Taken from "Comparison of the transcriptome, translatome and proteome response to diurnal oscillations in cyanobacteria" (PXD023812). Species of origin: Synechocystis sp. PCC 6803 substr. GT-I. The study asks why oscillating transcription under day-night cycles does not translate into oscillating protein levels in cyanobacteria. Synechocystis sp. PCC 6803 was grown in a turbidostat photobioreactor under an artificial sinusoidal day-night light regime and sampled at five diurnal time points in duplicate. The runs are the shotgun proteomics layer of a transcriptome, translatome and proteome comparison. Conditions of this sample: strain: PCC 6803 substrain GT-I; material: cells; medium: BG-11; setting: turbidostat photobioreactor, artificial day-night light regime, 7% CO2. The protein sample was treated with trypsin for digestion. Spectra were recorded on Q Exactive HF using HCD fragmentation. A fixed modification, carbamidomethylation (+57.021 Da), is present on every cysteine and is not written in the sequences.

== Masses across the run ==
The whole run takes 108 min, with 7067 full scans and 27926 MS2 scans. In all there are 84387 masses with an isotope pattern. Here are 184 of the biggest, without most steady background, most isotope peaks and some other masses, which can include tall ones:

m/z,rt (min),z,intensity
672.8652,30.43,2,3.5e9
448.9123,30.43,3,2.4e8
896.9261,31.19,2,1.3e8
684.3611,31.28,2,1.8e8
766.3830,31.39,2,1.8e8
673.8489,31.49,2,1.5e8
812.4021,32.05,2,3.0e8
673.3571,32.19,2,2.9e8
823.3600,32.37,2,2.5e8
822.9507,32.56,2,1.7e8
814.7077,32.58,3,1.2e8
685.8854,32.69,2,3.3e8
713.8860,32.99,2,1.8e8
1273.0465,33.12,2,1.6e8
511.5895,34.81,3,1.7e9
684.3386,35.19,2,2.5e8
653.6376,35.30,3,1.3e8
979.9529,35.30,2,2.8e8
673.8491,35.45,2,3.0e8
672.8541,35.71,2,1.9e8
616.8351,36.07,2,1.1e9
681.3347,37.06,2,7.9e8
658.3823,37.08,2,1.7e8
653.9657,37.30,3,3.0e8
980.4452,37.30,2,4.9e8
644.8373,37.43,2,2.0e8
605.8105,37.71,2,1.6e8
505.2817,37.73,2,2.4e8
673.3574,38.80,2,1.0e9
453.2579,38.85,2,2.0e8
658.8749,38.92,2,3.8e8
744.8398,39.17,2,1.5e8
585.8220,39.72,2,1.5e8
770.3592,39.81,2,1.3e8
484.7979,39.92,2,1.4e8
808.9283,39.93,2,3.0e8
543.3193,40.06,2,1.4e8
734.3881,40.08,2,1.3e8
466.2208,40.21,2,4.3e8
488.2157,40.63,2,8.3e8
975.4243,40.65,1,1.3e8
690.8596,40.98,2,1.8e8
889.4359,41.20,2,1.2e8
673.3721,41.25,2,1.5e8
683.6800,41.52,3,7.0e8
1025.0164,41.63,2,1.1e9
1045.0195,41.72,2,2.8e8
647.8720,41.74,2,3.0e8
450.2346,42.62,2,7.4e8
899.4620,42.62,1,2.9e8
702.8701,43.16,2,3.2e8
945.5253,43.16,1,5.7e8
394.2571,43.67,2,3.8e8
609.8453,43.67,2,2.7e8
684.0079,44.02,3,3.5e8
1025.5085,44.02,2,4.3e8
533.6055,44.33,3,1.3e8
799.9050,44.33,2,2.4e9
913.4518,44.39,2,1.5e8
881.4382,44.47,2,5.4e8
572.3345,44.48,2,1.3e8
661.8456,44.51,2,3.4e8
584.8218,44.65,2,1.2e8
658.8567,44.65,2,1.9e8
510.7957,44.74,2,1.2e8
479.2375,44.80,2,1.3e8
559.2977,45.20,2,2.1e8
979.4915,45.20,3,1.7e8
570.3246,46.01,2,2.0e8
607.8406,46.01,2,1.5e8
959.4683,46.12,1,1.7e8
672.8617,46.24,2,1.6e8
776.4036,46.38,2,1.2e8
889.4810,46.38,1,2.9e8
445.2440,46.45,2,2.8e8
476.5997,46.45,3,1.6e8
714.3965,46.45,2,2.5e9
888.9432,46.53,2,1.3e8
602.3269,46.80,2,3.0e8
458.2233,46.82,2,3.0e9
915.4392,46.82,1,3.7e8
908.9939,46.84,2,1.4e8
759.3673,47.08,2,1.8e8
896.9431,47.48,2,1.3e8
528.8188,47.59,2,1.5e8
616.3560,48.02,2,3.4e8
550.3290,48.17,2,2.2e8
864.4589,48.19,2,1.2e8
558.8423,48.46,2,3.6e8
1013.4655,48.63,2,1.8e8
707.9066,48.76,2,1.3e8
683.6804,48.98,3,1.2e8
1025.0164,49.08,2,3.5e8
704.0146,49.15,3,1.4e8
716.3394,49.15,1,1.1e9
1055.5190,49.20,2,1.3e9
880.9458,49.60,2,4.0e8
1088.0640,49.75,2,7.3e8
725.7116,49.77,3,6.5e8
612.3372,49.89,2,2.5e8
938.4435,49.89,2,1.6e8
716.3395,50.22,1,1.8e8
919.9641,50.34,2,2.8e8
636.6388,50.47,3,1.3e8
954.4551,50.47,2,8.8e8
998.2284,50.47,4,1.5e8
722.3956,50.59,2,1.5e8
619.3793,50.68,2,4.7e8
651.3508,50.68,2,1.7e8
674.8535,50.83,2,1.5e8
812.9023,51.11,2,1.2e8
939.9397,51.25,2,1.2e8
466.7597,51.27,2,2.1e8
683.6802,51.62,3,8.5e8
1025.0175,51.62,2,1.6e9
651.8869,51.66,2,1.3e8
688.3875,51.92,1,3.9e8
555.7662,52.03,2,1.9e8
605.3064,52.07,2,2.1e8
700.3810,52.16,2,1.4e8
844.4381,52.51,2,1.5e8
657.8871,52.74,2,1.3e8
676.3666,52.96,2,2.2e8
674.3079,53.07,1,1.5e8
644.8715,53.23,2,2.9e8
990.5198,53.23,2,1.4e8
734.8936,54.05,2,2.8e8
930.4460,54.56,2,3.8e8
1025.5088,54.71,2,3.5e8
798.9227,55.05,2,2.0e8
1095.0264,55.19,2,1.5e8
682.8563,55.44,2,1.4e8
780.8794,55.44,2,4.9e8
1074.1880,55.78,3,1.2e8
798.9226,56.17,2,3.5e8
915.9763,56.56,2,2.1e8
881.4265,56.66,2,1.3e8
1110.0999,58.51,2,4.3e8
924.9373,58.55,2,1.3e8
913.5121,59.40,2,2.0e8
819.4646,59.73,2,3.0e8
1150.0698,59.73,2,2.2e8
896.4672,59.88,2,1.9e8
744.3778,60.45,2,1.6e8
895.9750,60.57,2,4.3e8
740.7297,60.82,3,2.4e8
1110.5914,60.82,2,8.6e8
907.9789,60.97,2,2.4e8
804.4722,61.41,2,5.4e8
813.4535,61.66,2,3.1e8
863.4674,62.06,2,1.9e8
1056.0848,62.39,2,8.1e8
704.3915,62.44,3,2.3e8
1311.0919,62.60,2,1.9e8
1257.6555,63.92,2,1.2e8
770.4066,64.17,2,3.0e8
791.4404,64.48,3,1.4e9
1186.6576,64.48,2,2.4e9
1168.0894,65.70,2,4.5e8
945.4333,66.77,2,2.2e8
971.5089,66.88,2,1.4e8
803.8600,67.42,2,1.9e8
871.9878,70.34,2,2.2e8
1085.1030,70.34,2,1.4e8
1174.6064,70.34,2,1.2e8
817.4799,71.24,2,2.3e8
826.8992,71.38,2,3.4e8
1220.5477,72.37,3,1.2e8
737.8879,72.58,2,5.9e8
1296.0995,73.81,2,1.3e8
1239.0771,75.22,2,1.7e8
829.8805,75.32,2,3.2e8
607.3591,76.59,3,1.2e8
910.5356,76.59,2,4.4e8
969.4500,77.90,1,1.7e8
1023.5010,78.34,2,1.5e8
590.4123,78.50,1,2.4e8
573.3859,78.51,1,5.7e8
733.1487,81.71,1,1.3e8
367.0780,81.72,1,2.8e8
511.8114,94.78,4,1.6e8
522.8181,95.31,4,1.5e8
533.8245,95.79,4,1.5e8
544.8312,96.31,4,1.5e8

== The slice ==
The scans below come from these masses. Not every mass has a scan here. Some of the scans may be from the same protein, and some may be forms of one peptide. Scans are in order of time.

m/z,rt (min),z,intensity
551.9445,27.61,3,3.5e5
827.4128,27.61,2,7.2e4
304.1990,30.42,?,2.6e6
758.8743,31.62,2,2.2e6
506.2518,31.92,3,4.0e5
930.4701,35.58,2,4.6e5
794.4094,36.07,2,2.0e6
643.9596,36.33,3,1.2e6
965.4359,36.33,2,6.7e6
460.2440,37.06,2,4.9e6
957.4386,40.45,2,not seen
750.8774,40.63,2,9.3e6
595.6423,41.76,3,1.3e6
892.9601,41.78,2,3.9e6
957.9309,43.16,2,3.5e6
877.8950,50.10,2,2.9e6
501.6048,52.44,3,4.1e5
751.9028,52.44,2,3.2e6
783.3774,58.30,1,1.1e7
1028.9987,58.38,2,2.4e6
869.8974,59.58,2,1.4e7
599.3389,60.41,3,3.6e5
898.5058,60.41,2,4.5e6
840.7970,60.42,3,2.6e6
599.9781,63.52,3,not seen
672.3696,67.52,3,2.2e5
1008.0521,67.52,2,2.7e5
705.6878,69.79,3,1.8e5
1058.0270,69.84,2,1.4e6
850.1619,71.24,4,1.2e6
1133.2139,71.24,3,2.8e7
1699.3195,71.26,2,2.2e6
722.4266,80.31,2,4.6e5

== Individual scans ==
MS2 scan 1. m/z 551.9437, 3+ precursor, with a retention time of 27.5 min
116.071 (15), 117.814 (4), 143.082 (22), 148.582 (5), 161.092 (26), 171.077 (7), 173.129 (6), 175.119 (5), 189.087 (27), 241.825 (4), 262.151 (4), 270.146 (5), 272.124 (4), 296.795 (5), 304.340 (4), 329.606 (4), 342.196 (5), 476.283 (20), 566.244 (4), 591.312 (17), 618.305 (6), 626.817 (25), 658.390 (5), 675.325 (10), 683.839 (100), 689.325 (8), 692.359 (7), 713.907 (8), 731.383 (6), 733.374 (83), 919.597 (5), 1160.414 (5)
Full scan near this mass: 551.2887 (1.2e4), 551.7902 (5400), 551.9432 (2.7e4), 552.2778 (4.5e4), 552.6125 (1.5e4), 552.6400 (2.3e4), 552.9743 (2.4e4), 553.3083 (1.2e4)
Candidate peptides:
1. STVNFRQETDTISR	0.99
Interpreted peaks: y1 175.119 | y2 262.151 | y4 476.283 | y5 591.312 | y6 692.359 | y10 2+ 626.817 | y11 2+ 683.839 | y12 2+ 733.374 | b2 189.087 | y6-NH3 675.325 | y10-NH3 2+ 618.305 | b2-H2O 171.077 | b3-H2O 270.146 | a2 161.092

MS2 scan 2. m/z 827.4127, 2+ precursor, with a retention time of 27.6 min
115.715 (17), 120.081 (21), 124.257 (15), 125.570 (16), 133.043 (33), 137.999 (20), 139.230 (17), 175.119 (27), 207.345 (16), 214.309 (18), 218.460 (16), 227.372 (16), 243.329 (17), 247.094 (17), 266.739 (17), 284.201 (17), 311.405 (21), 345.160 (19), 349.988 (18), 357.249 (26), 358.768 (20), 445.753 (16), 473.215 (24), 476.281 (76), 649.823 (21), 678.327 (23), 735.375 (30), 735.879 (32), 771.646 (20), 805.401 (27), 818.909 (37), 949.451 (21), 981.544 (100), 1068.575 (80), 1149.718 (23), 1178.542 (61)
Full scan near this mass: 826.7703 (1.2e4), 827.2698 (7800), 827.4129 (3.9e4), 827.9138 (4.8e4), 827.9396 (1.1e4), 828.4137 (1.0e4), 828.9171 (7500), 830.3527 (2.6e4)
Candidate peptides:
1. STVNFRQETDTISR	0.60
Interpreted peaks: y1 175.119 | y4 476.281 | y8 949.451 | b10 1178.542 | precursor-NH3 2+ 818.909 | Imm-F 120.081
Probably co-isolated: ALCQLSPENRQPLK, charge 2, m/z 827.44; its peaks: b3 345.160 | y3 357.249 | b4 473.215 | y8 981.544 | y9 1068.575

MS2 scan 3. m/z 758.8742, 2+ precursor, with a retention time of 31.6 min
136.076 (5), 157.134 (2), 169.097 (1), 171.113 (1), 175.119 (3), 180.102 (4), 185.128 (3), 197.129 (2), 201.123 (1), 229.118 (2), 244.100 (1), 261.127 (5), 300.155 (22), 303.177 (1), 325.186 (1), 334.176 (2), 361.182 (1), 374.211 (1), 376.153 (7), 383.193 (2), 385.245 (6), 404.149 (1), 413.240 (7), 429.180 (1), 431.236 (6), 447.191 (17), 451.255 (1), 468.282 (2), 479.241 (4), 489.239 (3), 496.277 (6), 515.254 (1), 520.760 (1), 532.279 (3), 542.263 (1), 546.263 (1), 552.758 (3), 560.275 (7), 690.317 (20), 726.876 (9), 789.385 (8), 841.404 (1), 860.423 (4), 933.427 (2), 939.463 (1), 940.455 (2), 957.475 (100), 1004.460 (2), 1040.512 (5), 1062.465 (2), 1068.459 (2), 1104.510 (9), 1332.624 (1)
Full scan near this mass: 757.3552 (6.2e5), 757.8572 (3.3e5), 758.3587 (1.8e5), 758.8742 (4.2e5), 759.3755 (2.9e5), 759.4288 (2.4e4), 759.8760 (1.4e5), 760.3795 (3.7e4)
Candidate peptides:
1. IADLM(+15.99)PAVGSDQQR	0.99
Interpreted peaks: y1 175.119 | y2 303.177 | y3 431.236 | y4 546.263 | y6 690.317 | y7 789.385 | y8 860.423 | y9 957.475 | y9 2+ 479.241 | y10 1104.510 | y10 2+ 552.758 | y12 1332.624 | b2 185.128 | b3 300.155 | b4 413.240 | b5 560.275 | y9-H2O 939.463 | y9-NH3 940.455 | y10-CH4SO 1040.512 | y10-CH4SO 2+ 520.760 | b5-CH4SO 496.277 | b5-H2O 542.263 | a2 157.134 | a4 385.245 | a5 532.279 | precursor-CH4SO 2+ 726.876 | int(PA) 169.097 | int(AV) 171.113 | int(DL-CO) 201.123 | int(DL) 229.118 | int(LM(+15.99)) 261.127 | int(PAVG) 325.186 | int(DLM(+15.99)) 376.153 | int(ADLM(+15.99)) 447.191

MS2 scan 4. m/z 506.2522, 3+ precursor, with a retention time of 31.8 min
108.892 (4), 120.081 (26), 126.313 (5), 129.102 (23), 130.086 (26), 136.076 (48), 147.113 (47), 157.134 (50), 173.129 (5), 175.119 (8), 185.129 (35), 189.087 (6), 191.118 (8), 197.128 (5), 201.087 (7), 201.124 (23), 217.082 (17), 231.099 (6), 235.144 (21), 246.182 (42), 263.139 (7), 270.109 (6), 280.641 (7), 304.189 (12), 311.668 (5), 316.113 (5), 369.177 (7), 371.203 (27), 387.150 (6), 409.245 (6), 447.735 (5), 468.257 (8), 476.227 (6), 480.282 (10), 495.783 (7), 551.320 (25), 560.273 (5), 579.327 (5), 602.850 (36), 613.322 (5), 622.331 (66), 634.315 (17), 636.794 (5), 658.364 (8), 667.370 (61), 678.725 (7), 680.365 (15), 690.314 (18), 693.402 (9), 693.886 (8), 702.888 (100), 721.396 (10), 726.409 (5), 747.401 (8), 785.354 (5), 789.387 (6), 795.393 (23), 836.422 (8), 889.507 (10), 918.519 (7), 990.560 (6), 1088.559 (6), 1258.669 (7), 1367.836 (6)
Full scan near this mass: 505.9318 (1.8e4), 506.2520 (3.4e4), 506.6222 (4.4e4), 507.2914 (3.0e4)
The same neutral mass as scan 3, in a different charge state and at about the same time. The peaks in common include scan 3's b2, b5, y1, y6 and y7.
Candidate peptides:
1. IADLM(+15.99)PAVGSDQQR	0.90
Interpreted peaks: y1 175.119 | y6 690.314 | y7 789.387 | b2 185.129 | b5 560.273 | a2 157.134

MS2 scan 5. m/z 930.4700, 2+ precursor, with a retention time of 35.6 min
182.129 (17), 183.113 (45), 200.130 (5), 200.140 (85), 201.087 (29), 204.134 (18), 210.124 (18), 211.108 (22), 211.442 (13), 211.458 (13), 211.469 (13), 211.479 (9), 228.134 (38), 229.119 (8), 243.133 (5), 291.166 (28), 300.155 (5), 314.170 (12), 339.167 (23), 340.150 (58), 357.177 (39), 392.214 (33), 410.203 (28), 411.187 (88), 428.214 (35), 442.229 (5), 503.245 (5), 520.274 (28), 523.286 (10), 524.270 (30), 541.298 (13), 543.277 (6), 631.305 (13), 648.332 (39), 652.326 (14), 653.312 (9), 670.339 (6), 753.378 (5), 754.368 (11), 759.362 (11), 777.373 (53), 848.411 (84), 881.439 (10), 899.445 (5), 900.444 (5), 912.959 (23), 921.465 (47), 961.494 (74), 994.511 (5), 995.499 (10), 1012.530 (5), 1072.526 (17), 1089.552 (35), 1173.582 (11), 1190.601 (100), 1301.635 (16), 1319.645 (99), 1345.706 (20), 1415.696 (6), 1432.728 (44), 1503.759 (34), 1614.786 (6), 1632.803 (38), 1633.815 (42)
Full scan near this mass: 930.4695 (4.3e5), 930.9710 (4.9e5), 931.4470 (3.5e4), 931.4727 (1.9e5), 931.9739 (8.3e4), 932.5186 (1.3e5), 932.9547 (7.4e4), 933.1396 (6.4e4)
Candidate peptides:
1. QVEALETQLAEQQTSGK	0.99
Interpreted peaks: y2 204.134 | y3 291.166 | y4 392.214 | y5 520.274 | y6 648.332 | y7 777.373 | y8 848.411 | y9 961.494 | y10 1089.552 | y11 1190.601 | y12 1319.645 | y13 1432.728 | y14 1503.759 | y15 1632.803 | b2 228.134 | b3 357.177 | b4 428.214 | b5 541.298 | b6 670.339 | b8 899.445 | b9 1012.530 | y5-NH3 503.245 | y6-NH3 631.305 | y7-H2O 759.362 | y10-NH3 1072.526 | y11-NH3 1173.582 | y12-H2O 1301.635 | y13-NH3 1415.696 | y15-H2O 1614.786 | b2-H2O 210.124 | b2-NH3 211.108 | b3-H2O 339.167 | b3-NH3 340.150 | b4-H2O 410.203 | b4-NH3 411.187 | b5-H2O 523.286 | b5-NH3 524.270 | b6-H2O 652.326 | b6-NH3 653.312 | b7-H2O 753.378 | b7-NH3 754.368 | b8-H2O 881.439 | b9-H2O 994.511 | b9-NH3 995.499 | a2 200.140 | precursor-H2O 2+ 921.465 | int(EA) 201.087 | int(VE) 229.119 | int(LE) 243.133 | int(VEA) 300.155 | int(EAL) 314.170 | int(QLAE) 442.229 | b8 isotope 900.444 | y15 isotope 1633.815

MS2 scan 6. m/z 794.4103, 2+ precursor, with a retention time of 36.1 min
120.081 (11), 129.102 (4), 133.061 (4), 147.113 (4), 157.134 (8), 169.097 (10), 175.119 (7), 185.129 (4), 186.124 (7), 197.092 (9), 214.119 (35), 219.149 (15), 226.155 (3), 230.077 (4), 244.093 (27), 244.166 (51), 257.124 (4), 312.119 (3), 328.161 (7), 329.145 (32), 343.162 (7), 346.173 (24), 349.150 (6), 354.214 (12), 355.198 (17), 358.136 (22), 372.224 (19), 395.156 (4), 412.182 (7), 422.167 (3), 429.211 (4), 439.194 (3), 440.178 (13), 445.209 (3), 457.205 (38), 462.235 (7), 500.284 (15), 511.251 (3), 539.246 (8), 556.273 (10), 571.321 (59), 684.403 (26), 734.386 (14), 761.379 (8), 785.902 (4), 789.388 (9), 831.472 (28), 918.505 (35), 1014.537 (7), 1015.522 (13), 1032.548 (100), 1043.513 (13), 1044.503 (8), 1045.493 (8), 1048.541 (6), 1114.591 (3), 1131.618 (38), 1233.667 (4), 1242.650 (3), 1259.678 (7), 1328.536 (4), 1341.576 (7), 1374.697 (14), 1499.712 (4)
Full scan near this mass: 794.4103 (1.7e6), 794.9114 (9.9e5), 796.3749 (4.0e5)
Candidate peptides:
1. VNDQVNSFIAQQPK	0.99
Interpreted peaks: y1 147.113 | y2 244.166 | y3 372.224 | y4 500.284 | y5 571.321 | y6 684.403 | y7 831.472 | y8 918.505 | y9 1032.548 | y10 1131.618 | y11 1259.678 | y12 1374.697 | b2 214.119 | b3 329.145 | b4 457.205 | b5 556.273 | y1-H2O 129.102 | y2-H2O 226.155 | y3-H2O 354.214 | y3-NH3 355.198 | y9-H2O 1014.537 | y9-NH3 1015.522 | y10-NH3 1114.591 | y11-NH3 1242.650 | b2-NH3 197.092 | b3-NH3 312.119 | b4-H2O 439.194 | b4-NH3 440.178 | b5-NH3 539.246 | a2 186.124 | a4 429.211 | precursor-NH3 2+ 785.902 | int(IA-CO) 157.134 | int(IA) 185.129 | int(ND) 230.077 | int(DQ) 244.093 | int(QQ) 257.124 | int(AQQ) 328.161 | int(DQV) 343.162 | int(NSF) 349.150 | int(NDQ) 358.136 | int(NSFI) 462.235 | Imm-F 120.081

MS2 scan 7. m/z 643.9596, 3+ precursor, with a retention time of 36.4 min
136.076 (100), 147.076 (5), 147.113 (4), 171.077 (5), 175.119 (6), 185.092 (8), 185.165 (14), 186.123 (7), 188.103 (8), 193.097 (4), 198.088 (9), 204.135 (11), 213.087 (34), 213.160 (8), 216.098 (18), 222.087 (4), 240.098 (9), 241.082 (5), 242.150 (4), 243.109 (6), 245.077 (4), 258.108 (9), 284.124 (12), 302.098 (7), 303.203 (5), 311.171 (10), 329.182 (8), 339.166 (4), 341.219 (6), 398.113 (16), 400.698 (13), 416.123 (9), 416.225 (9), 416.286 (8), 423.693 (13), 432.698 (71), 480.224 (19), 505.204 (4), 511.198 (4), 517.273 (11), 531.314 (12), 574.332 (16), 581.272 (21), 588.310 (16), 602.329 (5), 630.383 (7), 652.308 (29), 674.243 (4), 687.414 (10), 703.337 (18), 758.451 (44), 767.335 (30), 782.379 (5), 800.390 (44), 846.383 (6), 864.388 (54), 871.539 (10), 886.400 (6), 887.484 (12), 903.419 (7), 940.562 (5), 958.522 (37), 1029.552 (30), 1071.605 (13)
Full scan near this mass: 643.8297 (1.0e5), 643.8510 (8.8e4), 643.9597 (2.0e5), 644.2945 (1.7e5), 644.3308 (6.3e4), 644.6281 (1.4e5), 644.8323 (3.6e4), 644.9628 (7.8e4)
Candidate peptides:
1. VIQNFDEGYPDATGTM(+15.99)R	0.99
Interpreted peaks: y1 175.119 | y4 480.224 | y5 581.272 | y6 652.308 | y7 767.335 | y8 864.388 | y8 2+ 432.698 | b2 213.160 | b3 341.219 | b5 602.329 | b8 903.419 | y4-CH4SO 416.225 | y5-CH4SO 517.273 | y6-CH4SO 588.310 | y7-CH4SO 703.337 | y8-CH4SO 800.390 | y8-CH4SO 2+ 400.698 | y8-H2O 2+ 423.693 | b8-NH3 886.400 | a2 185.165 | a5 574.332 | int(PD-CO) 185.092 | int(PD) 213.087 | int(IQ) 242.150 | int(QN) 243.109 | int(DE) 245.077 | int(PDA) 284.124 | int(DEG) 302.098 | int(QNFD) 505.204 | Imm-Y 136.076

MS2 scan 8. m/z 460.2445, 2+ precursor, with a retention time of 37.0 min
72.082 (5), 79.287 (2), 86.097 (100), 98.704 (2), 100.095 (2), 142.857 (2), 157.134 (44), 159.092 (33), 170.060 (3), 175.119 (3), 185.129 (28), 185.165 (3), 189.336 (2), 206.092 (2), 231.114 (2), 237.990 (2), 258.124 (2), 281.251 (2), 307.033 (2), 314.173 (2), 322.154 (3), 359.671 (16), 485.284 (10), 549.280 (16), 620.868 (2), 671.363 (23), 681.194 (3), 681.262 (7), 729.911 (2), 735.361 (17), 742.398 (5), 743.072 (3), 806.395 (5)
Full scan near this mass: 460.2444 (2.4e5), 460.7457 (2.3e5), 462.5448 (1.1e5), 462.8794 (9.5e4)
Candidate peptides:
1. IAWNLM(+15.99)R	0.99
Interpreted peaks: y1 175.119 | y2 322.154 | y4 549.280 | y5 735.361 | y6 806.395 | b2 185.129 | y4-CH4SO 485.284 | y5-CH4SO 671.363 | y5-NH3 2+ 359.671 | y6-CH4SO 742.398 | a2 157.134 | int(AW) 258.124 | Imm-L/I 86.097 | Imm-W 159.092

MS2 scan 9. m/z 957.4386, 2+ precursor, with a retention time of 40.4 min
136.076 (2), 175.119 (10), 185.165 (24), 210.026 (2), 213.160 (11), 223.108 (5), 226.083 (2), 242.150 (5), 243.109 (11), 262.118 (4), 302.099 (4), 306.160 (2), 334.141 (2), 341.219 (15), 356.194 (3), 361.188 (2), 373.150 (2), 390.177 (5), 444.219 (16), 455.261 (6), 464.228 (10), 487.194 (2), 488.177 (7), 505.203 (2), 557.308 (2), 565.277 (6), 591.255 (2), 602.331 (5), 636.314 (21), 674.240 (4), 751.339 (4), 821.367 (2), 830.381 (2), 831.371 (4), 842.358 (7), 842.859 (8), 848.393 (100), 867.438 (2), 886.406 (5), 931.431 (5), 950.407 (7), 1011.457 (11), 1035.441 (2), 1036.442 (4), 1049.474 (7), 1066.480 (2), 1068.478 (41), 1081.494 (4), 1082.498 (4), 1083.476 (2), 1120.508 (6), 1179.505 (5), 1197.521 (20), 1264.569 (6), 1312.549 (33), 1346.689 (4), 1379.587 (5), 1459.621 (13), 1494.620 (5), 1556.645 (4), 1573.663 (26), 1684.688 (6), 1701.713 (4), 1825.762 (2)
Compared with scan 7, this peptide measures about 15.99 Da lighter. The peaks in common include that scan's b2, b3, b5 and y1. Shifted by that mass: that scan's y4 to 464.228, y5 to 565.277, y6 to 636.314, y7 to 751.339, y8 to 848.393.
Candidate peptides:
1. VIQNFDEGYPDATGTMR	0.99
Interpreted peaks: y1 175.119 | y2 306.160 | y4 464.228 | y5 565.277 | y6 636.314 | y7 751.339 | y8 848.393 | y9 1011.457 | y10 1068.478 | y11 1197.521 | y12 1312.549 | y13 1459.621 | y14 1573.663 | y15 1701.713 | b2 213.160 | b3 341.219 | b4 455.261 | b5 602.331 | b9 1066.480 | y3-NH3 390.177 | y8-H2O 830.381 | y8-NH3 831.371 | y11-H2O 1179.505 | y14-NH3 1556.645 | y15-NH3 1684.688 | y15-H2O 2+ 842.358 | a2 185.165 | int(IQ) 242.150 | int(QN) 243.109 | int(NF) 262.118 | int(DEG) 302.099 | int(IQN) 356.194 | int(QNFD) 505.203 | Imm-Y 136.076 | y15-H2O 2+ isotope 842.859

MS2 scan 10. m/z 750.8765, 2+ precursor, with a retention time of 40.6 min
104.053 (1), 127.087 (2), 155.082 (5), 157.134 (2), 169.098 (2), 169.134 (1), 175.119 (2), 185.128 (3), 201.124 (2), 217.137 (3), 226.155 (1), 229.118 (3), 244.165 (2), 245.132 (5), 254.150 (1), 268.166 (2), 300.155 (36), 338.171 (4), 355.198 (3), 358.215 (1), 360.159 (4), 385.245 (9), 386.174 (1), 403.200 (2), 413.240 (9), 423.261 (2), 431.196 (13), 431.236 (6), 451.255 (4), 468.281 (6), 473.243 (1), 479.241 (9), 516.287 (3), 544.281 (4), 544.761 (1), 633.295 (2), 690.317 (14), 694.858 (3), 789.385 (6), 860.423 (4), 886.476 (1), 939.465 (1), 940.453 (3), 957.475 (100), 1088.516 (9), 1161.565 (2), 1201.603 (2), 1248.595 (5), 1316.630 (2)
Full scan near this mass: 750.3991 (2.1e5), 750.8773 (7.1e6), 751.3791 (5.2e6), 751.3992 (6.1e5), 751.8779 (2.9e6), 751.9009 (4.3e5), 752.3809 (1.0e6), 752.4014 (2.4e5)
Relative to scan 3, the neutral mass is about 16.00 Da lighter. Recurring here: scan 3's b4, y1, y3, y6, y7, y8, y9 and y9 2+. Moved by the same mass, divided by the ion's charge: scan 3's b5 to 544.281, y10 to 1088.516, y10 2+ to 544.761, y12 to 1316.630.
Candidate peptides:
1. IADLMPAVGSDQQR	0.99
Interpreted peaks: y1 175.119 | y3 431.236 | y5 633.295 | y6 690.317 | y7 789.385 | y8 860.423 | y9 957.475 | y9 2+ 479.241 | y10 1088.516 | y10 2+ 544.761 | y11 1201.603 | y12 1316.630 | b2 185.128 | b3 300.155 | b4 413.240 | b5 544.281 | y9-H2O 939.465 | y9-NH3 940.453 | a2 157.134 | a4 385.245 | a5 516.287 | int(PA) 169.098 | int(DL-CO) 201.124 | int(LM-CO) 217.137 | int(DL) 229.118 | int(LM) 245.132 | int(PAV) 268.166 | int(DLM) 360.159 | int(ADLM) 431.196 | Imm-M 104.053

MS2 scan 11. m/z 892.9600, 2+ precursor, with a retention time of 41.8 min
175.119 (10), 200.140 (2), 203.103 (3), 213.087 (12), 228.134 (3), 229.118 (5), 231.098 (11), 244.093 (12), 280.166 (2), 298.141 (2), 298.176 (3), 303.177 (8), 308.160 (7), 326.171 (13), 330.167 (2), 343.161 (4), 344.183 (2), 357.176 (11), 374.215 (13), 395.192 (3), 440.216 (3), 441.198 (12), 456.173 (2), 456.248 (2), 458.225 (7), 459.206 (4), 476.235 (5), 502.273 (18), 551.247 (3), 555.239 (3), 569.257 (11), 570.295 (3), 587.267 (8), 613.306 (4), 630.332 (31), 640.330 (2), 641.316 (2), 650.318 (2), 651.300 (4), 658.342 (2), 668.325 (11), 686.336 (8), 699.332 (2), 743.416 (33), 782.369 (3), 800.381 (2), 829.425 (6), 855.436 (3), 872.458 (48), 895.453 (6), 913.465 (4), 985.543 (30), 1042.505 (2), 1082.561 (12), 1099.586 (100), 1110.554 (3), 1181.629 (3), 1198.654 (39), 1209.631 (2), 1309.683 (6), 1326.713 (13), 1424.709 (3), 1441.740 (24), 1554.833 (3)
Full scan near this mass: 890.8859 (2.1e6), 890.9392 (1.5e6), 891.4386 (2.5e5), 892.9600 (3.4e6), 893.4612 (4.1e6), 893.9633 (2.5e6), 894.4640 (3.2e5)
Candidate peptides:
1. ETIDQVNLEIQQAQR	0.99
Interpreted peaks: y1 175.119 | y2 303.177 | y3 374.215 | y4 502.273 | y5 630.332 | y6 743.416 | y7 872.458 | y8 985.543 | y9 1099.586 | y10 1198.654 | y11 1326.713 | y12 1441.740 | y13 1554.833 | b2 231.098 | b3 344.183 | b4 459.206 | b5 587.267 | b6 686.336 | b7 800.381 | b8 913.465 | b9 1042.505 | y5-NH3 613.306 | y7-NH3 855.436 | y9-NH3 1082.561 | y10-NH3 1181.629 | y11-NH3 1309.683 | y12-NH3 1424.709 | b2-H2O 213.087 | b3-H2O 326.171 | b4-H2O 441.198 | b5-H2O 569.257 | b6-H2O 668.325 | b7-H2O 782.369 | b8-H2O 895.453 | a2 203.103 | a6 658.342 | int(QV-CO) 200.140 | int(QV) 228.134 | int(ID) 229.118 | int(DQ) 244.093 | int(TID) 330.167 | int(DQV) 343.161 | int(IDQ) 357.176 | int(IDQV) 456.248 | int(TIDQ) 458.225

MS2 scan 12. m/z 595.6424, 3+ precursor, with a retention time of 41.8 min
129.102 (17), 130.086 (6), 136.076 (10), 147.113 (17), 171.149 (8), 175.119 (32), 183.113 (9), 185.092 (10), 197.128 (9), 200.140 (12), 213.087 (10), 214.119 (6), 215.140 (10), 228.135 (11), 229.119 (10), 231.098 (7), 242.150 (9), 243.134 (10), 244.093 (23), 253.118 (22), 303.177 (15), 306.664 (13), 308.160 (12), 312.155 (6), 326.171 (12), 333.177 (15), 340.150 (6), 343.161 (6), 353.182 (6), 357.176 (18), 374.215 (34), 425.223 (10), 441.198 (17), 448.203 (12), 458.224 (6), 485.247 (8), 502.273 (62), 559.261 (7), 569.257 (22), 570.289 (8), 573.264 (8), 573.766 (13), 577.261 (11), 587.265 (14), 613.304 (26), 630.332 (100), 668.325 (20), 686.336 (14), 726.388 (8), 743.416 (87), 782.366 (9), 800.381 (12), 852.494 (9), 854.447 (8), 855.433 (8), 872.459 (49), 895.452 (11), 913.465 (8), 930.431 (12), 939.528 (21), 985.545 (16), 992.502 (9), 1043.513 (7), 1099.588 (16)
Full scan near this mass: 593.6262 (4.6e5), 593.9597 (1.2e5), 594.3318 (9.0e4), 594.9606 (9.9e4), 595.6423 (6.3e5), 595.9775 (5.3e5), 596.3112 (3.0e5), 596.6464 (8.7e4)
Same neutral mass as scan 11, at another charge and at about the same time. Shared peaks include that scan's y2, y3, y4, y5, y6, y7, y8 and y9.
Candidate peptides:
1. ETIDQVNLEIQQAQR	0.99
Interpreted peaks: y1 175.119 | y2 303.177 | y3 374.215 | y4 502.273 | y5 630.332 | y6 743.416 | y7 872.459 | y8 985.545 | y9 1099.588 | b2 231.098 | b5 587.265 | b6 686.336 | b7 800.381 | b8 913.465 | y4-NH3 485.247 | y5-NH3 613.304 | y6-NH3 726.388 | y7-H2O 854.447 | y7-NH3 855.433 | b2-H2O 213.087 | b3-H2O 326.171 | b4-H2O 441.198 | b5-H2O 569.257 | b6-H2O 668.325 | b7-H2O 782.366 | b8-H2O 895.452 | int(TI-H2O) 197.128 | int(QV-CO) 200.140 | int(VN) 214.119 | int(TI) 215.140 | int(QV) 228.135 | int(ID) 229.119 | int(IQ) 242.150 | int(LE) 243.134 | int(DQ) 244.093 | int(DQV) 343.161 | int(IDQ) 357.176 | int(TIDQ) 458.224

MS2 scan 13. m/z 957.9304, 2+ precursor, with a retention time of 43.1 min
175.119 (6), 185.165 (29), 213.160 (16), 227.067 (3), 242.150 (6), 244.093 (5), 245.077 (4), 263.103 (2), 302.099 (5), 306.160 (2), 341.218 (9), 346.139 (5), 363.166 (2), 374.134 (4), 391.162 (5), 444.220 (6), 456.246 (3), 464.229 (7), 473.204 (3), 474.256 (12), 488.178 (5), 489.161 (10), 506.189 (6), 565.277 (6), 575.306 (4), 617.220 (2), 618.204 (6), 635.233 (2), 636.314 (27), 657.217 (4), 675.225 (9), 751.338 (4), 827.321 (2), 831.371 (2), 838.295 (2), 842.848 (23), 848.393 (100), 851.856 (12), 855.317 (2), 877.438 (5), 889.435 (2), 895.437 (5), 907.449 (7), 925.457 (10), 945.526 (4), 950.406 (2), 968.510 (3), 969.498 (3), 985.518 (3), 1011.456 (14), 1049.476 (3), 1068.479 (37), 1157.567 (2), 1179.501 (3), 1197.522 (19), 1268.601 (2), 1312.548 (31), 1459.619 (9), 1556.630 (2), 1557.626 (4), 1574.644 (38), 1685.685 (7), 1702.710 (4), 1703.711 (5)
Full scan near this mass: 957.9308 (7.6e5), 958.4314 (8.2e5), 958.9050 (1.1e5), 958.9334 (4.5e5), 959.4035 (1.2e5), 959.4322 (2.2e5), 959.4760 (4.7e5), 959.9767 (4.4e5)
Against scan 9, this peptide measures about 0.98 Da heavier. Recurring here: scan 9's y6, y7, y8, y9, y10, y11, y12 and y13. Shifted by that mass: scan 9's b4 to 456.246, y14 to 1574.644, y15 to 1702.710.
Candidate peptides:
1. VIQN(+0.98)FDEGYPDATGTMR	0.99
Interpreted peaks: y1 175.119 | y2 306.160 | y4 464.229 | y5 565.277 | y6 636.314 | y7 751.338 | y8 848.393 | y9 1011.456 | y10 1068.479 | y11 1197.522 | y12 1312.548 | y13 1459.619 | y14 1574.644 | y15 1702.710 | y15 2+ 851.856 | b2 213.160 | b3 341.218 | b4 456.246 | y8-NH3 831.371 | y11-H2O 1179.501 | y14-H2O 1556.630 | y14-NH3 1557.626 | y15-NH3 1685.685 | y15-H2O 2+ 842.848 | a2 185.165 | int(DE-H2O) 227.067 | int(IQ) 242.150 | int(QN(+0.98)) 244.093 | int(DE) 245.077 | int(N(+0.98)F) 263.103 | int(DEG) 302.099 | int(QN(+0.98)F) 391.162 | int(QN(+0.98)FD) 506.189 | y15 isotope 1703.711

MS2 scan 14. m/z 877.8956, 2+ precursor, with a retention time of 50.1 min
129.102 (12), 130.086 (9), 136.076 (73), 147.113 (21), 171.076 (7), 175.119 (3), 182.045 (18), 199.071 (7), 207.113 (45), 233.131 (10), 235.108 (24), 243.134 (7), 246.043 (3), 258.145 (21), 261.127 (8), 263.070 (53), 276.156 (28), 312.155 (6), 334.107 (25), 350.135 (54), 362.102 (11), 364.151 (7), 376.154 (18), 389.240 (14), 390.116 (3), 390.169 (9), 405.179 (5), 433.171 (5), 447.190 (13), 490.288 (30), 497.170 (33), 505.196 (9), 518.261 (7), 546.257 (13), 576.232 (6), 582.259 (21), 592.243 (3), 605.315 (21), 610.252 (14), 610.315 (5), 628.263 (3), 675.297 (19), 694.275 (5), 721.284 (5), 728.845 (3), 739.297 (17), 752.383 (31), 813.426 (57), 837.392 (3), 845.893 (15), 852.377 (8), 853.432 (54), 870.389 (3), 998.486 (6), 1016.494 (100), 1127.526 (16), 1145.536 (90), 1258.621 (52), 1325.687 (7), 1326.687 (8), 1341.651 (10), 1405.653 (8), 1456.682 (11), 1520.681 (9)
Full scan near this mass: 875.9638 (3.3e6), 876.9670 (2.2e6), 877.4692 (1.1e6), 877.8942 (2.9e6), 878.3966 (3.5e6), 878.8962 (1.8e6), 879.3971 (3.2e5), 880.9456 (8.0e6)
Candidate peptides:
1. YADM(+15.99)LEYTFDTIEK	0.99
Interpreted peaks: y1 147.113 | y2 276.156 | y3 389.240 | y4 490.288 | y5 605.315 | y6 752.383 | y7 853.432 | y8 1016.494 | y9 1145.536 | y10 1258.621 | y11 1405.653 | y12 1520.681 | b2 235.108 | b3 350.135 | b4 497.170 | b5 610.252 | b6 739.297 | y1-H2O 129.102 | y1-NH3 130.086 | y2-H2O 258.145 | y8-H2O 998.486 | y9-H2O 1127.526 | y11-CH4SO 1341.651 | y12-CH4SO 1456.682 | b4-CH4SO 433.171 | b5-CH4SO 546.257 | b5-H2O 592.243 | b6-CH4SO 675.297 | b6-H2O 721.284 | a2 207.113 | a5 582.259 | precursor-CH4SO 2+ 845.893 | int(M(+15.99)L-CO) 233.131 | int(LE) 243.134 | int(M(+15.99)L) 261.127 | int(DM(+15.99)) 263.070 | int(ADM(+15.99)) 334.107 | int(TFD) 364.151 | int(DM(+15.99)L) 376.154 | int(M(+15.99)LE) 390.169 | int(ADM(+15.99)L) 447.190 | int(DM(+15.99)LE) 505.196 | Imm-Y 136.076

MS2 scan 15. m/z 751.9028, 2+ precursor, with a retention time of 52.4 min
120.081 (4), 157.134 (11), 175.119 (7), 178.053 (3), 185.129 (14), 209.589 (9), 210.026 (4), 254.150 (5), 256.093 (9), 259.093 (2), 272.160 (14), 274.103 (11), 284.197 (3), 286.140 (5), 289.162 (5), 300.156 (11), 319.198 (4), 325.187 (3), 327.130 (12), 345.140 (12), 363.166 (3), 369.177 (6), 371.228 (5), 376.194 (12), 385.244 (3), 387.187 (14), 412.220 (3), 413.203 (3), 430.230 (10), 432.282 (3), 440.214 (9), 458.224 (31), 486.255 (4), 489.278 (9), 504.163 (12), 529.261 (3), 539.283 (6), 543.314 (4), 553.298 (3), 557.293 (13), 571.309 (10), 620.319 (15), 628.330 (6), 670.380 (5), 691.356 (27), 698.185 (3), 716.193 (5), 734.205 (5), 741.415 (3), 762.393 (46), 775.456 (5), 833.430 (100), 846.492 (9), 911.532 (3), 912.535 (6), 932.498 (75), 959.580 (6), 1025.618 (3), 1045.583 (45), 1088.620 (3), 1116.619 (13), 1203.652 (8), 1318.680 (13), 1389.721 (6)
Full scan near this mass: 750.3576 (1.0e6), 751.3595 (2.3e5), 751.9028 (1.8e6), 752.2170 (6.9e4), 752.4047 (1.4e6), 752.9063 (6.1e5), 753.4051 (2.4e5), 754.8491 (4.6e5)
Candidate peptides:
1. IADSALVAAAMLSNR	0.99
Interpreted peaks: y1 175.119 | y2 289.162 | y3 376.194 | y4 489.278 | y5 620.319 | y6 691.356 | y7 762.393 | y8 833.430 | y9 932.498 | y10 1045.583 | y11 1116.619 | y12 1203.652 | y13 1318.680 | y14 1389.721 | b2 185.129 | b3 300.156 | b4 387.187 | b5 458.224 | b6 571.309 | b7 670.380 | b8 741.415 | b4-H2O 369.177 | b5-H2O 440.214 | b6-H2O 553.298 | a2 157.134 | a3 272.160 | a5 430.230 | a6 543.314 | int(ADS-H2O) 256.093 | int(ADS) 274.103 | int(ALV) 284.197 | int(ADSA) 345.140 | int(SALV) 371.228
Probably co-isolated: LGDEELATEILATK, charge 2, m/z 751.90; its peaks: b3 286.140 | y3 319.198 | y4 432.282 | y7 775.456 | y8 846.492 | y9 959.580 | y10 1088.620

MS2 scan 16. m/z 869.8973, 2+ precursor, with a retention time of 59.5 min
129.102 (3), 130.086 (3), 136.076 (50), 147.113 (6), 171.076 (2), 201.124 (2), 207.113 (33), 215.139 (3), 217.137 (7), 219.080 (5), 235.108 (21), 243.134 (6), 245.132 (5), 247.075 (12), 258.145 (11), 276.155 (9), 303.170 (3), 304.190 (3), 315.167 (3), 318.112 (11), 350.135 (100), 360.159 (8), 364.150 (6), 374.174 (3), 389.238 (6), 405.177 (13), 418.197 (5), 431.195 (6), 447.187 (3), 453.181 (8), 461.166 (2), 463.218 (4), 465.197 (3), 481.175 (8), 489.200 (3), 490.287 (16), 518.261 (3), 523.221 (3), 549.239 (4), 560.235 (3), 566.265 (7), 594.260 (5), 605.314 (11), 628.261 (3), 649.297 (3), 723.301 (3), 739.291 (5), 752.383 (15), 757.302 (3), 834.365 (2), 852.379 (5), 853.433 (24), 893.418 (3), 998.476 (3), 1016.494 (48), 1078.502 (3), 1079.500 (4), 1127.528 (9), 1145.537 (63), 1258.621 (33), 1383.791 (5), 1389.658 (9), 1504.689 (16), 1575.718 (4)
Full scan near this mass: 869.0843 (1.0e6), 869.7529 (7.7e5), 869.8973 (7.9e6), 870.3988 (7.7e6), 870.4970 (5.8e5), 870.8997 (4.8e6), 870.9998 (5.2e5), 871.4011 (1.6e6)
Relative to scan 14, this peptide measures about 16.00 Da lighter. Shared peaks include scan 14's y3, y4, y5, y6, y7, y8, y9 and y10. Shifted by that mass: scan 14's b4 to 481.175, b5 to 594.260, b6 to 723.301, y11 to 1389.658, y12 to 1504.689.
Candidate peptides:
1. YADMLEYTFDTIEK	0.99
Interpreted peaks: y1 147.113 | y2 276.155 | y3 389.238 | y4 490.287 | y5 605.314 | y6 752.383 | y7 853.433 | y8 1016.494 | y9 1145.537 | y10 1258.621 | y11 1389.658 | y12 1504.689 | y13 1575.718 | b2 235.108 | b3 350.135 | b4 481.175 | b5 594.260 | b6 723.301 | y1-H2O 129.102 | y1-NH3 130.086 | y2-H2O 258.145 | y8-H2O 998.476 | y9-H2O 1127.528 | a2 207.113 | a4 453.181 | a5 566.265 | int(TI) 215.139 | int(ML-CO) 217.137 | int(DM-CO) 219.080 | int(LE) 243.134 | int(ML) 245.132 | int(DM) 247.075 | int(ADM) 318.112 | int(DML) 360.159 | int(TFD) 364.150 | int(MLE) 374.174 | int(ADML) 431.195 | int(TFDT) 465.197 | int(DMLE) 489.200 | Imm-Y 136.076

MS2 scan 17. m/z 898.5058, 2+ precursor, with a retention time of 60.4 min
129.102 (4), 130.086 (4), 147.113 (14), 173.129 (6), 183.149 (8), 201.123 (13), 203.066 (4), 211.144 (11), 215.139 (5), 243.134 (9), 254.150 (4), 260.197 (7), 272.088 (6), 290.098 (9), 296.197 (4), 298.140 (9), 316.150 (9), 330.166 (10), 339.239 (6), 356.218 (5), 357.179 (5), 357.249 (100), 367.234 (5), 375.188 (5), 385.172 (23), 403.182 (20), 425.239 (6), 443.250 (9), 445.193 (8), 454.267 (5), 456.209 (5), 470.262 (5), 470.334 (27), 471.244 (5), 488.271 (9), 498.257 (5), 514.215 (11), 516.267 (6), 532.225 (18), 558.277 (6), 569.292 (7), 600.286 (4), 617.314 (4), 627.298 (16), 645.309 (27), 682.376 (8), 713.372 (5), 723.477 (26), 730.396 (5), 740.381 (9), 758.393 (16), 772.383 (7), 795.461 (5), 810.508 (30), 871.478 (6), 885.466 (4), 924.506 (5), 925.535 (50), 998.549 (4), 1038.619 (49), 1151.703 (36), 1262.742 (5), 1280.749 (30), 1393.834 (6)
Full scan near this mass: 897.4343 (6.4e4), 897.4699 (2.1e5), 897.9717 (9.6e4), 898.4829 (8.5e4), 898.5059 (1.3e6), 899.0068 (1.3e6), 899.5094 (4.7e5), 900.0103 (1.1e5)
Candidate peptides:
1. ISDSLELLDSPGVIPLK	0.99
Interpreted peaks: y1 147.113 | y2 260.197 | y3 357.249 | y4 470.334 | y7 723.477 | y8 810.508 | y9 925.535 | y10 1038.619 | y11 1151.703 | y12 1280.749 | y13 1393.834 | b2 201.123 | b3 316.150 | b4 403.182 | b5 516.267 | b6 645.309 | b7 758.393 | b8 871.478 | y1-H2O 129.102 | y1-NH3 130.086 | y3-H2O 339.239 | y9-H2O 2+ 454.267 | y12-H2O 1262.742 | b3-H2O 298.140 | b4-H2O 385.172 | b5-H2O 498.257 | b6-H2O 627.298 | b7-H2O 740.381 | a2 173.129 | a4 375.188 | a5 488.271 | a6 617.314 | a7 730.396 | int(IP-CO) 183.149 | int(SD) 203.066 | int(IP) 211.144 | int(LE-CO) 215.139 | int(LE) 243.134 | int(PGV) 254.150 | int(SDS-H2O) 272.088 | int(SDS) 290.098 | int(SLE) 330.166 | int(LEL) 356.218 | int(PGVI) 367.234 | int(SLEL) 443.250 | int(DSLE) 445.193 | int(ELLD) 471.244

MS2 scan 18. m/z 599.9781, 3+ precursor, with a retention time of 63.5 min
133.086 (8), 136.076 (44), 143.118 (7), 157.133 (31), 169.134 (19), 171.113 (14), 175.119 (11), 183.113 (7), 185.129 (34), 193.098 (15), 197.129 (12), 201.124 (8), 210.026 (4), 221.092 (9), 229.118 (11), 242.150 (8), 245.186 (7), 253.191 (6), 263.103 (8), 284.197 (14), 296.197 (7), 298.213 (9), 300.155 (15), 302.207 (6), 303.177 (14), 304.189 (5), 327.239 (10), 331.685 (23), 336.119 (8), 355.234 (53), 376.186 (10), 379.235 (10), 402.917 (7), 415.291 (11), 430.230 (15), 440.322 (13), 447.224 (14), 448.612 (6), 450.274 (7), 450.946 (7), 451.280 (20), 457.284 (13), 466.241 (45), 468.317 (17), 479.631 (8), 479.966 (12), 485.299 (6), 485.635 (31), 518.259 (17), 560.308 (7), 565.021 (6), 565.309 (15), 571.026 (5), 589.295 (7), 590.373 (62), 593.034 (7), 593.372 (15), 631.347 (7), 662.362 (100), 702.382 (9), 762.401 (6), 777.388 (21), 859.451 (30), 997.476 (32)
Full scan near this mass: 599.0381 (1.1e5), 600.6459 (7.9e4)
Candidate peptides:
1. ALDFLAAVGYDPVYGAR	0.99
Interpreted peaks: y1 175.119 | y3 303.177 | y4 466.241 | y5 565.309 | y6 662.362 | y6 2+ 331.685 | y7 777.388 | y9 997.476 | b2 185.129 | b3 300.155 | b4 447.224 | b5 560.308 | b6 631.347 | b7 702.382 | a2 157.133 | int(AV-CO) 143.118 | int(PV-CO) 169.134 | int(AV) 171.113 | int(GY-CO) 193.098 | int(PV) 197.129 | int(LD-CO) 201.124 | int(GY) 221.092 | int(LD) 229.118 | int(AAV) 242.150 | int(DF) 263.103 | int(GYD) 336.119 | int(LAAV) 355.234 | int(LDF) 376.186 | Imm-Y 136.076

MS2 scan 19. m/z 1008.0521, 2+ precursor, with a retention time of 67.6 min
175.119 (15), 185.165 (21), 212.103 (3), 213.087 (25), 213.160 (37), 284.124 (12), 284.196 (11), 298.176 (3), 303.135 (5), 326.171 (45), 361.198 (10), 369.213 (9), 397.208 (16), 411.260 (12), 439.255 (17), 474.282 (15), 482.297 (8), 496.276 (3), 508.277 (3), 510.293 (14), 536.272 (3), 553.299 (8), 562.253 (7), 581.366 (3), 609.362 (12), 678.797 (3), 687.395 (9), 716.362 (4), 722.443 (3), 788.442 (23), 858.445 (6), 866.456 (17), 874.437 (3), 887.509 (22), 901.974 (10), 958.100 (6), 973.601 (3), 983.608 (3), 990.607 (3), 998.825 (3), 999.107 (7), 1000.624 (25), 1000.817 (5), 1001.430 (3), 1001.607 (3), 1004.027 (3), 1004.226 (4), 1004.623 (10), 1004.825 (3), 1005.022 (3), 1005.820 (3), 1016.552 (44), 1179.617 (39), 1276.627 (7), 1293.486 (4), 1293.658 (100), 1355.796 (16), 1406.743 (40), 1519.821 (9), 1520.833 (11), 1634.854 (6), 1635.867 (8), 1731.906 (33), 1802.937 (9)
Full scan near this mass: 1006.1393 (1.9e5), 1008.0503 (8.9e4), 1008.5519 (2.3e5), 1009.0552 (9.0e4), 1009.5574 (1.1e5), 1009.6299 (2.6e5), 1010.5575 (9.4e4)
Candidate peptides:
1. IVAPDLINYEVTNVLWR	0.99
Interpreted peaks: y1 175.119 | y2 361.198 | y3 474.282 | y5 687.395 | y6 788.442 | y7 887.509 | y8 1016.552 | y9 1179.617 | y10 1293.658 | y11 1406.743 | y12 1519.821 | y13 1634.854 | y14 1731.906 | y14 2+ 866.456 | y15 1802.937 | y15 2+ 901.974 | b2 213.160 | b3 284.196 | b5 496.276 | b6 609.362 | b7 722.443 | y10-NH3 1276.627 | a2 185.165 | a6 581.366 | int(PD) 213.087 | int(APD) 284.124 | int(PDL) 326.171 | int(APDL) 397.208 | int(PDLI) 439.255 | int(PDLIN) 553.299 | int(PDLINY) 716.362 | y12 isotope 1520.833 | y13 isotope 1635.867

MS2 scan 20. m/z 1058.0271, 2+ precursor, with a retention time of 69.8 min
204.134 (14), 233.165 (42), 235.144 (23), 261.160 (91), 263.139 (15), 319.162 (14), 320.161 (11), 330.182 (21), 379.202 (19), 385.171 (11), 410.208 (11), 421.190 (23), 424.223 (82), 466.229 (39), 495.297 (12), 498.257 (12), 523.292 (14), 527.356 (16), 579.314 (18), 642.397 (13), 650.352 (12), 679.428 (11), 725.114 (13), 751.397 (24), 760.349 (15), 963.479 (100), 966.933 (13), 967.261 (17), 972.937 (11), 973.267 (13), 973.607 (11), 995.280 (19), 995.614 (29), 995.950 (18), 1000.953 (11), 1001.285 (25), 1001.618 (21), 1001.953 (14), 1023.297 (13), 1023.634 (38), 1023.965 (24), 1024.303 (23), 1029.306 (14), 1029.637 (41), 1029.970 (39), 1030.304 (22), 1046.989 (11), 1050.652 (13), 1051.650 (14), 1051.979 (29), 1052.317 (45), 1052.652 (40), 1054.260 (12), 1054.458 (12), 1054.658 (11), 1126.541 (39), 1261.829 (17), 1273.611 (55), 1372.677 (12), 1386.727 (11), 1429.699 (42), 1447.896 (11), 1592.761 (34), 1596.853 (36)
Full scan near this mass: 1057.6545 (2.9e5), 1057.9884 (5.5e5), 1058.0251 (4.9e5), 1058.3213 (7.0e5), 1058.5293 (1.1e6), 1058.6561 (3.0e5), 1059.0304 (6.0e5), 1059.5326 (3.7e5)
Candidate peptides:
1. FLYVYGVFYPDTAIFDGK	0.99
Interpreted peaks: y2 204.134 | y3 319.162 | y4 466.229 | y5 579.314 | y6 650.352 | y7 751.397 | y9 963.479 | y10 1126.541 | y11 1273.611 | y12 1372.677 | y13 1429.699 | y14 1592.761 | b2 261.160 | b3 424.223 | b4 523.292 | a2 233.165 | a4 495.297 | int(YV-CO) 235.144 | int(YV) 263.139 | int(VYG) 320.161 | int(PDTA) 385.171 | int(VFY) 410.208 | int(PDTAI) 498.257

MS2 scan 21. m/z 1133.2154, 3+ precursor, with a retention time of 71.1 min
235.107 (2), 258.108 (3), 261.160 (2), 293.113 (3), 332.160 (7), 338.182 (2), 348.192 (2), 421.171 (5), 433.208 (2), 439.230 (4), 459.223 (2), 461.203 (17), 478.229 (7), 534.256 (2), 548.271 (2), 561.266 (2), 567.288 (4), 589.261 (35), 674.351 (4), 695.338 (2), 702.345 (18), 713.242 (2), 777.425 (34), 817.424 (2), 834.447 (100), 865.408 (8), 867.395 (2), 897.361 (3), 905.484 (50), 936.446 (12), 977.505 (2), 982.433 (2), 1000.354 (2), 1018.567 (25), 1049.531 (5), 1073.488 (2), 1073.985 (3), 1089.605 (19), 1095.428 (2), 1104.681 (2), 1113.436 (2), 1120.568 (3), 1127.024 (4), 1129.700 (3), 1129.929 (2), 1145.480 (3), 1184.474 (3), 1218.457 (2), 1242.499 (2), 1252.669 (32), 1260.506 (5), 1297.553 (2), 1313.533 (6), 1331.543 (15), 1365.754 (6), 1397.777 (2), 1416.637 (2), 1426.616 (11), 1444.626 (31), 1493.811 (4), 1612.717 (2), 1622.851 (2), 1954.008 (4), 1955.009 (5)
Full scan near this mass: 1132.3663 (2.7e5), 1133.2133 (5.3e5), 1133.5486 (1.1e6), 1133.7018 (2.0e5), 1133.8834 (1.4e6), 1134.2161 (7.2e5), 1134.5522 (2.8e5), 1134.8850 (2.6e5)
Candidate peptides:
1. IFASEFGDDYDAIPAYEQIYALAGPIQTYR	0.99
Interpreted peaks: y2 338.182 | y3 439.230 | y4 567.288 | y6 777.425 | y7 834.447 | y8 905.484 | y9 1018.567 | y10 1089.605 | y11 1252.669 | y12 1365.754 | y13 1493.811 | y14 1622.851 | y17 1954.008 | y17 2+ 977.505 | b2 261.160 | b5 548.271 | b6 695.338 | b8 867.395 | b10 1145.480 | b11 1260.506 | b12 1331.543 | b13 1444.626 | b15 1612.717 | y7-NH3 817.424 | b11-H2O 1242.499 | b12-H2O 1313.533 | b13-H2O 1426.616 | a13 1416.637 | int(AY) 235.107 | int(EQ) 258.108 | int(YE) 293.113 | int(PAY) 332.160 | int(IYA) 348.192 | int(YEQ) 421.171 | int(PAYE) 461.203 | int(YEQI) 534.256 | int(PAYEQ) 589.261 | int(PAYEQI) 702.345 | y17 isotope 1955.009

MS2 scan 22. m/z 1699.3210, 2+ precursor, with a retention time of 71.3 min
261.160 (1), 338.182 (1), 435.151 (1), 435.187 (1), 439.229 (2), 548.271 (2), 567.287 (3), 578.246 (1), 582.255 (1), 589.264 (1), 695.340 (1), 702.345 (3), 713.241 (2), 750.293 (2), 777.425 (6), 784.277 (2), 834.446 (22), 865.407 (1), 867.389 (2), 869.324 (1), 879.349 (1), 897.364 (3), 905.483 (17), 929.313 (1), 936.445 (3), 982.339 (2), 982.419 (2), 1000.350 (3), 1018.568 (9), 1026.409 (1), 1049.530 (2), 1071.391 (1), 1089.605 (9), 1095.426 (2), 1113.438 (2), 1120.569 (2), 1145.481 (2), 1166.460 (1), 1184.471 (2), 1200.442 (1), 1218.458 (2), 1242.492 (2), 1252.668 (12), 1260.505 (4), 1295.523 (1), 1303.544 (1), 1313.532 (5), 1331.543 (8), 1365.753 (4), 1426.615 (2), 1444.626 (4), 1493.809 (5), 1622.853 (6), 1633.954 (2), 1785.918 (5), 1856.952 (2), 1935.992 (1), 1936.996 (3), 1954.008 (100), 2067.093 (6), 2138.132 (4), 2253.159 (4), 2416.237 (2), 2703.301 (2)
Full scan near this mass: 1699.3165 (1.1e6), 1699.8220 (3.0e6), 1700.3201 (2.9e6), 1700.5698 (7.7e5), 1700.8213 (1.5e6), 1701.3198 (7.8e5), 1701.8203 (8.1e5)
Same neutral mass as scan 21, at another charge and at about the same time. Shared peaks include that scan's y8, y9, y10, y11, y12, y13, y14 and y17.
Candidate peptides:
1. IFASEFGDDYDAIPAYEQIYALAGPIQTYR	0.99
Interpreted peaks: y2 338.182 | y3 439.229 | y4 567.287 | y6 777.425 | y7 834.446 | y8 905.483 | y9 1018.568 | y10 1089.605 | y11 1252.668 | y12 1365.753 | y13 1493.809 | y14 1622.853 | y15 1785.918 | y16 1856.952 | y17 1954.008 | y18 2067.093 | y19 2138.132 | y20 2253.159 | y21 2416.237 | y24 2703.301 | b2 261.160 | b5 548.271 | b6 695.340 | b8 867.389 | b9 982.419 | b10 1145.481 | b11 1260.505 | b12 1331.543 | b13 1444.626 | y17-H2O 1935.992 | y17-NH3 1936.996 | b11-H2O 1242.492 | b12-H2O 1313.532 | b13-H2O 1426.615 | a12 1303.544 | int(FGDD) 435.151 | int(FASE) 435.187 | int(PAYEQ) 589.264 | int(PAYEQI) 702.345

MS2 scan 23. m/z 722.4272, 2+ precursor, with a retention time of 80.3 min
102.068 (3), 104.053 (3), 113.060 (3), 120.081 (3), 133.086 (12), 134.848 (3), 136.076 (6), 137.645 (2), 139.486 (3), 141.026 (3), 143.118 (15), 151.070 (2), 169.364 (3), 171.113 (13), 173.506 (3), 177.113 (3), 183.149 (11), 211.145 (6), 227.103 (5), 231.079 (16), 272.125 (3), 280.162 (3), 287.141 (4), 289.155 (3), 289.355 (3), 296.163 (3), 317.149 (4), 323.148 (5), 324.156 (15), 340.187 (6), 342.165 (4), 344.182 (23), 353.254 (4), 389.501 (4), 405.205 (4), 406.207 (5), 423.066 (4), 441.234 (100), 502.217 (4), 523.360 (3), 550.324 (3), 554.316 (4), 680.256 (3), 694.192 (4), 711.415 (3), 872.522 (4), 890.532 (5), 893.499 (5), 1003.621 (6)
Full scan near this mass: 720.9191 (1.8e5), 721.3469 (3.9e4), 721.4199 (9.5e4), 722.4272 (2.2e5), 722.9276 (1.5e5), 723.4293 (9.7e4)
Candidate peptides:
1. GLLGPLPLELPPEV	0.90
Interpreted peaks: y3 344.182 | y4 441.234 | y5 554.316 | y8 893.499 | b2 171.113 | b9 890.532 | b10 1003.621 | b9-H2O 872.522 | a2 143.118 | int(PL-CO) 183.149 | int(PL) 211.145 | int(PE) 227.103 | int(PPE) 324.156 | int(PLE) 340.187 | int(PLPLE) 550.324

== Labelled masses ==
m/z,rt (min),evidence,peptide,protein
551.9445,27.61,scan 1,STVNFRQETDTISR,Slr1855 protein (P73606)
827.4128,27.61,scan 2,STVNFRQETDTISR (uncertain),"Slr1855 protein (P73606), if the peptide is right"
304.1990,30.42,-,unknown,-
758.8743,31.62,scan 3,IADLM(+15.99)PAVGSDQQR,Slr1855 protein (P73606)
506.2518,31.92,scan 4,IADLM(+15.99)PAVGSDQQR,Slr1855 protein (P73606)
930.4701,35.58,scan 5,QVEALETQLAEQQTSGK,clpB2
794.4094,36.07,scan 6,VNDQVNSFIAQQPK,clpB2
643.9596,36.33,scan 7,VIQNFDEGYPDATGTM(+15.99)R,Slr1855 protein (P73606)
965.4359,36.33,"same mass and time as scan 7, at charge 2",VIQNFDEGYPDATGTM(+15.99)R,Slr1855 protein (P73606)
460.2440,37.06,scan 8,IAWNLM(+15.99)R,Slr1855 protein (P73606)
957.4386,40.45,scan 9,VIQNFDEGYPDATGTMR,Slr1855 protein (P73606)
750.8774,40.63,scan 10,IADLMPAVGSDQQR,Slr1855 protein (P73606)
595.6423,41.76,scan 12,ETIDQVNLEIQQAQR,clpB2
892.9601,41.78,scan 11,ETIDQVNLEIQQAQR,clpB2
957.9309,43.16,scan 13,VIQN(+0.98)FDEGYPDATGTMR,Slr1855 protein (P73606)
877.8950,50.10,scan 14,YADM(+15.99)LEYTFDTIEK,Slr1855 protein (P73606)
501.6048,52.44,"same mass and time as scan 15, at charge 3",IADSALVAAAMLSNR,clpB2
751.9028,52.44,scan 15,IADSALVAAAMLSNR,clpB2
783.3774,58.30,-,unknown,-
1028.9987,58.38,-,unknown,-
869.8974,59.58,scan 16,YADMLEYTFDTIEK,Slr1855 protein (P73606)
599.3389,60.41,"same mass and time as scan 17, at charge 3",ISDSLELLDSPGVIPLK,Ribosome biogenesis GTPase A (P73885)
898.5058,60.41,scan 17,ISDSLELLDSPGVIPLK,Ribosome biogenesis GTPase A (P73885)
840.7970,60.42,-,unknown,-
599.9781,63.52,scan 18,ALDFLAAVGYDPVYGAR,clpB2
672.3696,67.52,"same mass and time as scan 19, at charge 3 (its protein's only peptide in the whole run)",IVAPDLINYEVTNVLWR,Sll1225 protein (P74019) (rests on one peptide)
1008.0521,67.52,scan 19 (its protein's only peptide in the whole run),IVAPDLINYEVTNVLWR,Sll1225 protein (P74019) (rests on one peptide)
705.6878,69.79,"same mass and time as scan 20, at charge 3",FLYVYGVFYPDTAIFDGK,Slr1855 protein (P73606)
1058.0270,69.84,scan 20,FLYVYGVFYPDTAIFDGK,Slr1855 protein (P73606)
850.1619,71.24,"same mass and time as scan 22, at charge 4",IFASEFGDDYDAIPAYEQIYALAGPIQTYR,Slr1855 protein (P73606)
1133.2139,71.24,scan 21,IFASEFGDDYDAIPAYEQIYALAGPIQTYR,Slr1855 protein (P73606)
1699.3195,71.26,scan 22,IFASEFGDDYDAIPAYEQIYALAGPIQTYR,Slr1855 protein (P73606)
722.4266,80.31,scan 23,GLLGPLPLELPPEV,Ribosome biogenesis GTPase A (P73885)

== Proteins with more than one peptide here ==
- Scans 1, 3, 4, 7, 8, 9, 10, 13, 14, 16, 20, 21 and 22: 7 peptides of Slr1855 protein (slr1855, P73606). These scans cover residues 49-65, 73-90, 147-160, 218-247, 326-339, 379-385 and 402-415 of its 607 residues. Scan 2 may belong here too.
- Scans 5, 6, 11, 12, 15 and 18: 5 peptides of Chaperone protein ClpB 2 (clpB2, P74361). These scans cover residues 62-75, 367-381, 479-493, 514-530 and 806-822 of its 872 residues.
- Scans 17 and 23: 2 peptides of Ribosome biogenesis GTPase A (slr0267, P73885). These scans cover residues 164-180 and 266-279 of its 279 residues.